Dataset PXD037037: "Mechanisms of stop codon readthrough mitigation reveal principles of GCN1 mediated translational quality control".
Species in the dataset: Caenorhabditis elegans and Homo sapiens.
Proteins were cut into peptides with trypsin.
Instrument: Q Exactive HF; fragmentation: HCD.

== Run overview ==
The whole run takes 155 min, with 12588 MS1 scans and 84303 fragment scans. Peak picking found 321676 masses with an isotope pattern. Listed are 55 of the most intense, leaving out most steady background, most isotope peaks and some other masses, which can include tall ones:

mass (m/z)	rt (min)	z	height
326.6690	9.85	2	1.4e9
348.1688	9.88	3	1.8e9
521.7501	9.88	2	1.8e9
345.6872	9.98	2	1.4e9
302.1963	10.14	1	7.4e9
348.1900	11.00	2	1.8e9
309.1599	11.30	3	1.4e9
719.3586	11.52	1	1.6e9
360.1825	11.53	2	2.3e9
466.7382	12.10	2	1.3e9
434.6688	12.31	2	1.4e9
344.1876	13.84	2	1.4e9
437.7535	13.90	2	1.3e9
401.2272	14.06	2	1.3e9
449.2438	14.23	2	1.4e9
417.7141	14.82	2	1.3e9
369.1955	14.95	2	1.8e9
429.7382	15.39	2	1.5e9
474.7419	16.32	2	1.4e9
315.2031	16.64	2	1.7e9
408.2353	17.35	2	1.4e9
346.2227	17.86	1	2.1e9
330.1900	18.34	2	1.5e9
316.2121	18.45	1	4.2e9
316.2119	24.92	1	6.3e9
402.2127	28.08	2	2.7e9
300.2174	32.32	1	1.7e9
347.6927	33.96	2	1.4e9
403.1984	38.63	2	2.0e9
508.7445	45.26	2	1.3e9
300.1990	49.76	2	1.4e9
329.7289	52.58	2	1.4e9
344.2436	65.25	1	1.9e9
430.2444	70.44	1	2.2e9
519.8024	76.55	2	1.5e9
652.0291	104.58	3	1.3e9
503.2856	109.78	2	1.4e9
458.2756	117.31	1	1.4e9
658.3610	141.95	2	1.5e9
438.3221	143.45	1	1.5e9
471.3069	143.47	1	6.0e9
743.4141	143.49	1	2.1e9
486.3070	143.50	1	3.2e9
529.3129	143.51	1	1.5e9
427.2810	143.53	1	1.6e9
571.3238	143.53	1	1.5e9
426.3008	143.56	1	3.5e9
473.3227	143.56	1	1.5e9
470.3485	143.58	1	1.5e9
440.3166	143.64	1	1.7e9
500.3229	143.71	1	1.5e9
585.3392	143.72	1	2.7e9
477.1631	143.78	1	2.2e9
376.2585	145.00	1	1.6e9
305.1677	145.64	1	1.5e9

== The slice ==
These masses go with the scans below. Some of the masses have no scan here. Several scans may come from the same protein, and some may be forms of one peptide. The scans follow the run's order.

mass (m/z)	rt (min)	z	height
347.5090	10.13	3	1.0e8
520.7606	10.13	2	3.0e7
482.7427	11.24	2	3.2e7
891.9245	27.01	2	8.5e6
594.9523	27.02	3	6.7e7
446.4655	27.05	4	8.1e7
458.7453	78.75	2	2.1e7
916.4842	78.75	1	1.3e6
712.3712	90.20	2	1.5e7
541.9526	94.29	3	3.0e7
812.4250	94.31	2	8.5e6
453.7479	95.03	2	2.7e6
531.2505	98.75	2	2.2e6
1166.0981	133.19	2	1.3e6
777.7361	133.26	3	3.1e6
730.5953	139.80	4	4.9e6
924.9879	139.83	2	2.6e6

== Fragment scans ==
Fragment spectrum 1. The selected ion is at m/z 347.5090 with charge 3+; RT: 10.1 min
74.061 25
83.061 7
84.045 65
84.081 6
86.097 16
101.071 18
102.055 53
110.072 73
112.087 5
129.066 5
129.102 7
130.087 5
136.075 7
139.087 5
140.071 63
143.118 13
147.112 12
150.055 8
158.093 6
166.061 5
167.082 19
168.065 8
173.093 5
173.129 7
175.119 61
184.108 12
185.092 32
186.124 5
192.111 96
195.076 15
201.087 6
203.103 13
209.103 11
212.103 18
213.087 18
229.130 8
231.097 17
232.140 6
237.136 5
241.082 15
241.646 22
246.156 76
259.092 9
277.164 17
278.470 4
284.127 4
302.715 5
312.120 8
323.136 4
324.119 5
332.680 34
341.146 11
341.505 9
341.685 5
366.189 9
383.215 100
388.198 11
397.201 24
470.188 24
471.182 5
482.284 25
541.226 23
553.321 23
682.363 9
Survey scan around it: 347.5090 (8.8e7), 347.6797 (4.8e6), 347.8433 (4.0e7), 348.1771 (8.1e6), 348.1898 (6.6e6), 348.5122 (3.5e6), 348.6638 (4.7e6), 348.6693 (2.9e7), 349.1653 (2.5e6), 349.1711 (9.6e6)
Possible identities:
* QTEEAVHAR - secure
Protein: Pyr_redox_2 domain-containing protein (wah-1, Q9U229)
Ion assignments: 175.12 y1; 246.16 y2; 383.22 y3; 192.11 y3++; 482.28 y4; 241.65 y4++; 553.32 y5; 277.16 y5++; 682.36 y6; 341.69 y6++; 158.09 y1-NH3; 229.13 y2-NH3; 366.19 y3-NH3; 332.68 y6-H2O++; 397.20 y7-H2O++; 212.10 b2-H2O; 213.09 b2-NH3; 341.15 b3-H2O; 470.19 b4-H2O; 541.23 b5-H2O; 101.07 a1; 341.51 precursor-H2O+++; 173.09 internal EA-CO; 201.09 internal EA; 203.10 internal TE-CO; 209.10 internal HA; 231.10 internal TE; 237.14 internal VH; 241.08 internal EE-H2O; 259.09 internal EE; 74.06 imm T; 84.05 imm E-H2O; 102.06 imm E; 110.07 imm H; 112.09 imm R-NH3

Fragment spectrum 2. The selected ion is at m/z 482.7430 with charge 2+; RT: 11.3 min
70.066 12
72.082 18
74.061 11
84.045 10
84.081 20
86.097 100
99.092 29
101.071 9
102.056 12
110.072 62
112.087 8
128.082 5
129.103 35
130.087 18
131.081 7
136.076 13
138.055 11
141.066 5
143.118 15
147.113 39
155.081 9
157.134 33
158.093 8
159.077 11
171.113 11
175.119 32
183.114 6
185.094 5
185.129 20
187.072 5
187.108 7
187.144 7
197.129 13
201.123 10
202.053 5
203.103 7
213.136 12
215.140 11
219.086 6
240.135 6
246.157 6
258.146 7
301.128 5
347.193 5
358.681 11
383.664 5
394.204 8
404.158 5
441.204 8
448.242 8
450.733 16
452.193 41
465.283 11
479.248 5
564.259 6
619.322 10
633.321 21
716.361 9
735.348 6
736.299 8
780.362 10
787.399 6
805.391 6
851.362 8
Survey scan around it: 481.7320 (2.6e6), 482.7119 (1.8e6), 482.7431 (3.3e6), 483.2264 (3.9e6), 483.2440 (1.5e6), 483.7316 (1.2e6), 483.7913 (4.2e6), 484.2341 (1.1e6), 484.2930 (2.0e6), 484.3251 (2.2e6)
Possible identities:
* LAM[Oxidation]GQTAEK - secure
Protein: 3-ketoacyl-CoA thiolase, mitochondrial (acaa-2, O45552)
Ion assignments: 147.11 y1; 347.19 y3; 448.24 y4; 633.32 y6; 780.36 y7; 185.13 b2; 129.10 y1-H2O; 130.09 y1-NH3; 258.15 y2-H2O; 716.36 y7-CH4SO; 787.40 y8-CH4SO; 157.13 a2; 404.16 internal AM[Oxidation]GQ; 74.06 imm T; 84.05 imm E-H2O; 84.08 imm K-NH3; 86.10 imm L/I; 101.07 imm Q; 102.06 imm E

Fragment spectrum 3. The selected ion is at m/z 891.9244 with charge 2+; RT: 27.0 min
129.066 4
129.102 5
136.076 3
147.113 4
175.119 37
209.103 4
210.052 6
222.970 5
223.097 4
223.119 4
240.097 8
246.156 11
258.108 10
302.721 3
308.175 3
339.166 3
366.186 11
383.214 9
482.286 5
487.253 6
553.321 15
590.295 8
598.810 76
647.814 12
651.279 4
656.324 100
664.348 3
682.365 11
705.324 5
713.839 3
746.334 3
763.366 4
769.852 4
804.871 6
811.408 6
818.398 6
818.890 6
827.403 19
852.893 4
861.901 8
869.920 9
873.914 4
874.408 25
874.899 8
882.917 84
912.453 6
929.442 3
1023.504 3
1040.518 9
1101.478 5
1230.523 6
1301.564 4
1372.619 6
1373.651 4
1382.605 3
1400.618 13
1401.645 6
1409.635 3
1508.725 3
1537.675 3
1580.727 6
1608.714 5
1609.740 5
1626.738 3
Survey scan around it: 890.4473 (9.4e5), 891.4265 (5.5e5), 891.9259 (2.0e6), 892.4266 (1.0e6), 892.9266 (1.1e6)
Against scan 1, the neutral mass is about 742.33 Da heavier. Recurring here: that scan's y1, y2, y3, y4, y5 and y6.
Possible identities:
* EQVDDRQTEEAVHAR - secure
Protein: Pyr_redox_2 domain-containing protein (wah-1, Q9U229)
Ion assignments: 175.12 y1; 246.16 y2; 383.21 y3; 482.29 y4; 553.32 y5; 682.37 y6; 811.41 y7; 912.45 y8; 1040.52 y9; 598.81 y10++; 656.32 y11++; 713.84 y12++; 763.37 y13++; 827.40 y14++; 258.11 b2; 1101.48 b9; 1230.52 b10; 1301.56 b11; 651.28 b11++; 1400.62 b12; 1537.68 b13; 1608.71 b14; 804.87 b14++; 366.19 y3-NH3; 664.35 y6-H2O; 590.30 y10-NH3++; 647.81 y11-NH3++; 1409.64 y12-NH3; 705.32 y12-NH3++; 1508.73 y13-NH3; 818.40 y14-H2O++; 818.89 y14-NH3++; 240.10 b2-H2O; 339.17 b3-H2O; 1382.61 b12-H2O; 1580.73 a14; 882.92 precursor-H2O++; 209.10 internal HA

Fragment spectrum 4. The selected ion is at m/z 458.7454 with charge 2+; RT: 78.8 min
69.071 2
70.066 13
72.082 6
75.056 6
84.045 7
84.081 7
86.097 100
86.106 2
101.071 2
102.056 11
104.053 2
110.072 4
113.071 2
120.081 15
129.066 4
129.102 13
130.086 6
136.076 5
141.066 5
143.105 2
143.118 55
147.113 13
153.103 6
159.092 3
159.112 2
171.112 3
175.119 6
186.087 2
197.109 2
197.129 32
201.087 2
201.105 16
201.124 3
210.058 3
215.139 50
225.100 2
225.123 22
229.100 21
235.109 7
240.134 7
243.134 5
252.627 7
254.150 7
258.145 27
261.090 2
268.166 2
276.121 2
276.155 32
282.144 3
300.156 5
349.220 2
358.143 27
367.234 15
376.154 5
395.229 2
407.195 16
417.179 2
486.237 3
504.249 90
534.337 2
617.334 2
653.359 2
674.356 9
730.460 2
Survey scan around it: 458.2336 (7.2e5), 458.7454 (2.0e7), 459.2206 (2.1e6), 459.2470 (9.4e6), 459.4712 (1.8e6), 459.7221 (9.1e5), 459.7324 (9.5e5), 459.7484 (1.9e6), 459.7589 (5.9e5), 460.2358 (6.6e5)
Possible identities:
* ELGIPMEK - secure
Protein: 3-ketoacyl-CoA thiolase, mitochondrial (acaa-2, O45552)
Ion assignments: 147.11 y1; 276.16 y2; 407.20 y3; 504.25 y4; 252.63 y4++; 617.33 y5; 674.36 y6; 243.13 b2; 300.16 b3; 129.10 y1-H2O; 130.09 y1-NH3; 258.15 y2-H2O; 486.24 y4-H2O; 225.12 b2-H2O; 282.14 b3-H2O; 395.23 b4-H2O; 102.06 a1; 215.14 a2; 143.12 internal LG-CO; 171.11 internal LG; 201.11 internal PM-CO; 229.10 internal PM; 261.09 internal ME; 268.17 internal GIP; 358.14 internal PME; 70.07 imm P; 84.05 imm E-H2O; 84.08 imm K-NH3; 86.10 imm L/I; 104.05 imm M

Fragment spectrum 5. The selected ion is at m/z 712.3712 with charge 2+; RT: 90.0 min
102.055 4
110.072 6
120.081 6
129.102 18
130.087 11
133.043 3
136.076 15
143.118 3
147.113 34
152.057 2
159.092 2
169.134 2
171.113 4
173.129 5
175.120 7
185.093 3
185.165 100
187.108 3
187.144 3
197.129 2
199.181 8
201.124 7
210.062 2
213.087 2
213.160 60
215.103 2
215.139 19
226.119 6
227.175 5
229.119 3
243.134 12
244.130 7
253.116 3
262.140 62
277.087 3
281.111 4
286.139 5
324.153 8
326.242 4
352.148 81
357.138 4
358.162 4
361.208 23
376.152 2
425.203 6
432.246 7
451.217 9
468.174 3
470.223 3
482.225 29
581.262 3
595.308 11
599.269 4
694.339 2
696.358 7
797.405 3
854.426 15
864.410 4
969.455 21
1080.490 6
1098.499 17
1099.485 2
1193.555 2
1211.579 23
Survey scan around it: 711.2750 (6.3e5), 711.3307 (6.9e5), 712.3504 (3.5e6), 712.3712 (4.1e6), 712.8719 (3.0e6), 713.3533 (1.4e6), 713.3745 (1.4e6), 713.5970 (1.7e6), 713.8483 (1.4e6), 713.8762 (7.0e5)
Possible identities:
* VILEDGTTIGYDK - secure
Protein: Pyr_redox_2 domain-containing protein (wah-1, Q9U229)
Ion assignments: 147.11 y1; 262.14 y2; 425.20 y3; 482.23 y4; 595.31 y5; 696.36 y6; 797.41 y7; 854.43 y8; 969.46 y9; 1098.50 y10; 1211.58 y11; 213.16 b2; 326.24 b3; 129.10 y1-H2O; 130.09 y1-NH3; 244.13 y2-H2O; 1080.49 y10-H2O; 185.17 a2; 143.12 internal IG-CO; 171.11 internal IG; 187.14 internal TI-CO; 197.13 internal TI-H2O; 199.18 internal IL-CO; 215.14 internal TI; 227.18 internal IL; 243.13 internal LE; 358.16 internal LED; 102.06 imm E; 136.08 imm Y

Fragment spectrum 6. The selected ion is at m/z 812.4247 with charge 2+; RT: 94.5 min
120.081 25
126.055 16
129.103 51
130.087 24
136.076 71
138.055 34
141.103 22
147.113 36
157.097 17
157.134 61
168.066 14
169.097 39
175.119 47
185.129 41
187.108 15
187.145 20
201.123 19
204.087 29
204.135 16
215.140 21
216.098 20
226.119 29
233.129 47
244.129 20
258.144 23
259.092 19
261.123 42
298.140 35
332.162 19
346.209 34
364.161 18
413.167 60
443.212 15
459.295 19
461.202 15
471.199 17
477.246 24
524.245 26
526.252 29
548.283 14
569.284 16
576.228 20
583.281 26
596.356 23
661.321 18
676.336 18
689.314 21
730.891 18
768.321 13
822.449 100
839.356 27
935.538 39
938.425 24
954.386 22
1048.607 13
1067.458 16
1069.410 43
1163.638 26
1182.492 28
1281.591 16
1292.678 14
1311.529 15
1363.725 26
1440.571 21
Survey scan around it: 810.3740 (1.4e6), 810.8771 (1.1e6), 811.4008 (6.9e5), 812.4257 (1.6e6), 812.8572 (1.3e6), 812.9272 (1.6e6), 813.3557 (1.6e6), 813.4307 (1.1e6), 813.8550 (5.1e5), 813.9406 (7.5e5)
Possible identities:
* YPAEDILPEHIAQK - secure
Protein: Pyr_redox_2 domain-containing protein (wah-1, Q9U229)
Ion assignments: 147.11 y1; 346.21 y3; 459.30 y4; 596.36 y5; 822.45 y7; 935.54 y8; 1048.61 y9; 1163.64 y10; 1292.68 y11; 1363.73 y12; 730.89 y13++; 261.12 b2; 332.16 b3; 461.20 b4; 576.23 b5; 689.31 b6; 583.28 b10++; 129.10 y1-H2O; 130.09 y1-NH3; 258.14 y2-NH3; 233.13 a2; 661.32 a6; 298.14 internal PAE; 364.16 internal PEH; 413.17 internal PAED; 477.25 internal LPEH; 526.25 internal PAEDI; 548.28 internal PEHIA; 136.08 imm Y

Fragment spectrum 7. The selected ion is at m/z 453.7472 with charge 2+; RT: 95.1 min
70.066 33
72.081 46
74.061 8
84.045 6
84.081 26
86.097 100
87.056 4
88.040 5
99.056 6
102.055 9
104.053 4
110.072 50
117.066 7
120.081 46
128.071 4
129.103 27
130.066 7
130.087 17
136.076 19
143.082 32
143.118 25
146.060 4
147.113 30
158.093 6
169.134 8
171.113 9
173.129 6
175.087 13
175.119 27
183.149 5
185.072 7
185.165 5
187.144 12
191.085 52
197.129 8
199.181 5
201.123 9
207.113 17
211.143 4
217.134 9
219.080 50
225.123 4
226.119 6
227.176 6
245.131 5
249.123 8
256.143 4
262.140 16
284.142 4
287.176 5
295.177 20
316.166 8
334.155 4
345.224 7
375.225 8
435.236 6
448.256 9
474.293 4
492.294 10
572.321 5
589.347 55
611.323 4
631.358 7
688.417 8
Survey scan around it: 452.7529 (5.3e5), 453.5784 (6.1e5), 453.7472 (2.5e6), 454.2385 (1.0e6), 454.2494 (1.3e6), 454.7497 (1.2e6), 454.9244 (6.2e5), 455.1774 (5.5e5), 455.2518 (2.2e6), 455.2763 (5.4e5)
Possible identities:
* SMVPFAVR - secure
Protein: 3-ketoacyl-CoA thiolase, mitochondrial (acaa-2, O45552)
Ion assignments: 175.12 y1; 345.22 y3; 492.29 y4; 589.35 y5; 295.18 y5++; 688.42 y6; 219.08 b2; 158.09 y1-NH3; 572.32 y5-NH3; 191.09 a2; 316.17 internal PFA; 70.07 imm P; 72.08 imm V; 104.05 imm M; 120.08 imm F

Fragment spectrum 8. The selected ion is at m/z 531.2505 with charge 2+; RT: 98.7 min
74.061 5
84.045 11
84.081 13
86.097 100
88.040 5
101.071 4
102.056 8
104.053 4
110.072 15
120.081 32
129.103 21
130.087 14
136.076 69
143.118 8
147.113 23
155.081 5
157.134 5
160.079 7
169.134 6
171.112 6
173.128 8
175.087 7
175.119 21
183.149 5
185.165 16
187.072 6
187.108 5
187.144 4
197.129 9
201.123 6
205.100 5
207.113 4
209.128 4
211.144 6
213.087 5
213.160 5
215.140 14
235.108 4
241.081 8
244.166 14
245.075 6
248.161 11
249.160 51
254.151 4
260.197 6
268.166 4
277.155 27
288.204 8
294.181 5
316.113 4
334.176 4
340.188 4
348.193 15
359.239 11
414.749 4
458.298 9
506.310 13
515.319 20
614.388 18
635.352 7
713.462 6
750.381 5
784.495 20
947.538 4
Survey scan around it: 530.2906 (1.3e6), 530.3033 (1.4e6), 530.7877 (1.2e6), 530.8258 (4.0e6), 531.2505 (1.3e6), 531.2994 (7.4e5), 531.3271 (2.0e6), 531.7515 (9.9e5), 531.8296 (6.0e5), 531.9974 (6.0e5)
Possible identities:
* [Gln->pyro-Glu]-QEADEFALR - secure
Protein: 3-ketoacyl-CoA thiolase, mitochondrial (acaa-2, O45552)
Ion assignments: 175.12 y1; 288.20 y2; 359.24 y3; 506.31 y4; 635.35 y5; 750.38 y6; 241.08 b2; 84.05 a1; 213.09 a2; 316.11 internal EAD; 86.10 imm L/I; 88.04 imm D; 101.07 imm Q; 102.06 imm E; 120.08 imm F
Probably mixed in: LYAVVGPLTK [z=2] - 147.11 y1; 248.16 y2; 277.16 b2; 348.19 b3; 458.30 y4; 515.32 y5; 614.39 y6; 713.46 y7; 784.50 y8

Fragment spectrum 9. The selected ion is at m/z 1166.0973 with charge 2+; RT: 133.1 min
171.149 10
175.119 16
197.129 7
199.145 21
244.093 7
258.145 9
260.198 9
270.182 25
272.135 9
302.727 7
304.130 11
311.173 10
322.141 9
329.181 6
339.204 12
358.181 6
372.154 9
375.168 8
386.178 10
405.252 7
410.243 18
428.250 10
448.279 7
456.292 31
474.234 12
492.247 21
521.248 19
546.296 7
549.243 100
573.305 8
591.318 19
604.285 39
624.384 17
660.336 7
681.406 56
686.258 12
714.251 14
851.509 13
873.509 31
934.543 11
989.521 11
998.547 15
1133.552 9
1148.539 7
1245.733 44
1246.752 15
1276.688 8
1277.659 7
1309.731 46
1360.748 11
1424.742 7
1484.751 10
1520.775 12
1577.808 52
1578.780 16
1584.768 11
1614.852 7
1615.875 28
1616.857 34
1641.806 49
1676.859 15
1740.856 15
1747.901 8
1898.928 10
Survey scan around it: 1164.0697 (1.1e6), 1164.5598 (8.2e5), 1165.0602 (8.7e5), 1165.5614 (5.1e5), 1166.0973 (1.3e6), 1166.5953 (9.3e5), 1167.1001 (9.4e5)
Possible identities:
* VVAYSAVGC[Carbamidomethyl]DPTIM[Oxidation]GIGPAPAIR - secure
Protein: 3-ketoacyl-CoA thiolase, mitochondrial (acaa-2, O45552)
Ion assignments: 175.12 y1; 456.29 y4; 624.38 y6; 681.41 y7; 851.51 y9; 998.55 y10; 1309.73 y13; 1424.74 y14; 1584.77 y15; 1641.81 y16; 1740.86 y17; 1898.93 y19; 199.15 b2; 270.18 b3; 591.32 b6; 934.54 y10-CH4SO; 1245.73 y13-CH4SO; 1577.81 y16-CH4SO; 573.31 b6-H2O; 171.15 a2; 258.15 internal SAV; 304.13 internal AYS-H2O; 322.14 internal AYS; 339.20 internal IGPA; 375.17 internal M[Oxidation]GIG

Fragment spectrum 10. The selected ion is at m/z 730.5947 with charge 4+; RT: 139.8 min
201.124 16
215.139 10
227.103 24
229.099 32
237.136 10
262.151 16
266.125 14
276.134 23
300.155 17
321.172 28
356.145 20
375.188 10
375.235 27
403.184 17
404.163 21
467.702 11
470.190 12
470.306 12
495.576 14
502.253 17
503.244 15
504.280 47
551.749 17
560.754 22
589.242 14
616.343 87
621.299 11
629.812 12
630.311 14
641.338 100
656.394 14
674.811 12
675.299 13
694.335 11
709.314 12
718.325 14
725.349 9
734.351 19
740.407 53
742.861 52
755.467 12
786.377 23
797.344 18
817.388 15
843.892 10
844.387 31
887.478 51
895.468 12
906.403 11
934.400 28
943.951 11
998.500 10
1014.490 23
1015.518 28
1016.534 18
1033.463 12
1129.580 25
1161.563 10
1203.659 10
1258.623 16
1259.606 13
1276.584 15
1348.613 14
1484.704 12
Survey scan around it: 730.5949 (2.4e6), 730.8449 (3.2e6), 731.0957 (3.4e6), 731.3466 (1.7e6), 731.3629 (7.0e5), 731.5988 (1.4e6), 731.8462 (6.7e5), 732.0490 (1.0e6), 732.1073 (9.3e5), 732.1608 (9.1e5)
Possible identities:
* C[Pyro-carbamidomethyl]LFQGAHHVSIDSPEENQFVHELSR - favoured
Protein: C-type lectin domain-containing protein (clec-1, Q22966), if the peptide is right
Ion assignments: 262.15 y2; 375.24 y3; 504.28 y4; 641.34 y5; 321.17 y5++; 740.41 y6; 887.48 y7; 1129.58 y9; 1258.62 y10; 629.81 y10++; 694.34 y11++; 1484.70 y12; 742.86 y12++; 495.58 y12+++; 786.38 y13++; 843.89 y14++; 943.95 y16++; 404.16 b3; 589.24 b5; 797.34 b7; 934.40 b8; 467.70 b8++; 1033.46 b9; 560.75 b10++; 1348.61 b12; 674.81 b12++; 718.33 b13++; 998.50 y8-NH3; 621.30 y10-NH3++; 734.35 y12-NH3++; 551.75 b10-H2O++; 709.31 b13-H2O++; 229.10 a2; 906.40 a8; 201.12 internal SI; 227.10 internal PE; 237.14 internal HV; 266.13 internal GAH; 276.13 internal FQ; 356.15 internal PEE; 403.18 internal GAHH; 470.19 internal PEEN; 630.31 y10++ M+1

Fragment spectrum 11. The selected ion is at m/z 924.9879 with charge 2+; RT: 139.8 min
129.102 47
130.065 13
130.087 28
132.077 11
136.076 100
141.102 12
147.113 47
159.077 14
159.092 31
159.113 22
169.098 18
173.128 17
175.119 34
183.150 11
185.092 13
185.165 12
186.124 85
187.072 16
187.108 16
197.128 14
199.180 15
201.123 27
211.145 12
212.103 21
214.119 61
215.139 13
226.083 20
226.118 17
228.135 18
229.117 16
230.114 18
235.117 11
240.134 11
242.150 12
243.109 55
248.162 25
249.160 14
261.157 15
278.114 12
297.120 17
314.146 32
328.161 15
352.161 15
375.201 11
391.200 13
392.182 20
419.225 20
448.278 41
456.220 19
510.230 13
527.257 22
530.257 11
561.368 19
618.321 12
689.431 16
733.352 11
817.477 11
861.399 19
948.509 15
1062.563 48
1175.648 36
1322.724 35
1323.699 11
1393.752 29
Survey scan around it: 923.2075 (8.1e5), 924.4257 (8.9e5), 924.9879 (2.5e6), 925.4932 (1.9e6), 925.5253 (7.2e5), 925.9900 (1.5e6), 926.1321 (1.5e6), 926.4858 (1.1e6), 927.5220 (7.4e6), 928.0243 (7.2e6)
Possible identities:
* NVNQAFLNMQQLSLTK - secure
Protein: Serine protease K12H4.7 (C26B9.5, Q18198)
Ion assignments: 147.11 y1; 248.16 y2; 448.28 y4; 561.37 y5; 689.43 y6; 817.48 y7; 948.51 y8; 1062.56 y9; 1175.65 y10; 1322.72 y11; 1393.75 y12; 214.12 b2; 328.16 b3; 456.22 b4; 527.26 b5; 129.10 y1-H2O; 130.09 y1-NH3; 510.23 b5-NH3; 186.12 a2; 314.15 internal NQA; 375.20 internal FLN

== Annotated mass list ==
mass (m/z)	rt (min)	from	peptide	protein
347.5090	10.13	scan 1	QTEEAVHAR	wah-1
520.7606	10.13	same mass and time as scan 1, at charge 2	QTEEAVHAR	wah-1
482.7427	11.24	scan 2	LAM[Oxidation]GQTAEK	acaa-2
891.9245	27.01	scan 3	EQVDDRQTEEAVHAR	wah-1
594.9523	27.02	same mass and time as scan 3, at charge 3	EQVDDRQTEEAVHAR	wah-1
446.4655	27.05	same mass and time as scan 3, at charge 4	EQVDDRQTEEAVHAR	wah-1
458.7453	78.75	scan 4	ELGIPMEK	acaa-2
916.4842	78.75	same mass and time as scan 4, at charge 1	ELGIPMEK	acaa-2
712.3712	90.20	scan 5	VILEDGTTIGYDK	wah-1
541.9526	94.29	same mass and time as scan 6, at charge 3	YPAEDILPEHIAQK	wah-1
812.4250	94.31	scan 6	YPAEDILPEHIAQK	wah-1
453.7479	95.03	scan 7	SMVPFAVR	acaa-2
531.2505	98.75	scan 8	[Gln->pyro-Glu]-QEADEFALR	acaa-2
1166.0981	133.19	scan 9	VVAYSAVGC[Carbamidomethyl]DPTIM[Oxidation]GIGPAPAIR	acaa-2
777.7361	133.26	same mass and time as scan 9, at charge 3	VVAYSAVGC[Carbamidomethyl]DPTIM[Oxidation]GIGPAPAIR	acaa-2
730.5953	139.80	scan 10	C[Pyro-carbamidomethyl]LFQGAHHVSIDSPEENQFVHELSR (uncertain)	clec-1, if the peptide is right
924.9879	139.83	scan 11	NVNQAFLNMQQLSLTK	C26B9.5

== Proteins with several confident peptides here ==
- Scans 1, 3, 5 and 6: 4 peptides of Pyr_redox_2 domain-containing protein (wah-1, Q9U229). These scans cover residues 176-190, 351-363 and 447-460 of its 700 residues.
- Scans 2, 4, 7, 8 and 9: 5 peptides of 3-ketoacyl-CoA thiolase, mitochondrial (acaa-2, O45552). These scans cover residues 122-129, 158-166, 176-184, 277-299 and 331-338 of its 394 residues.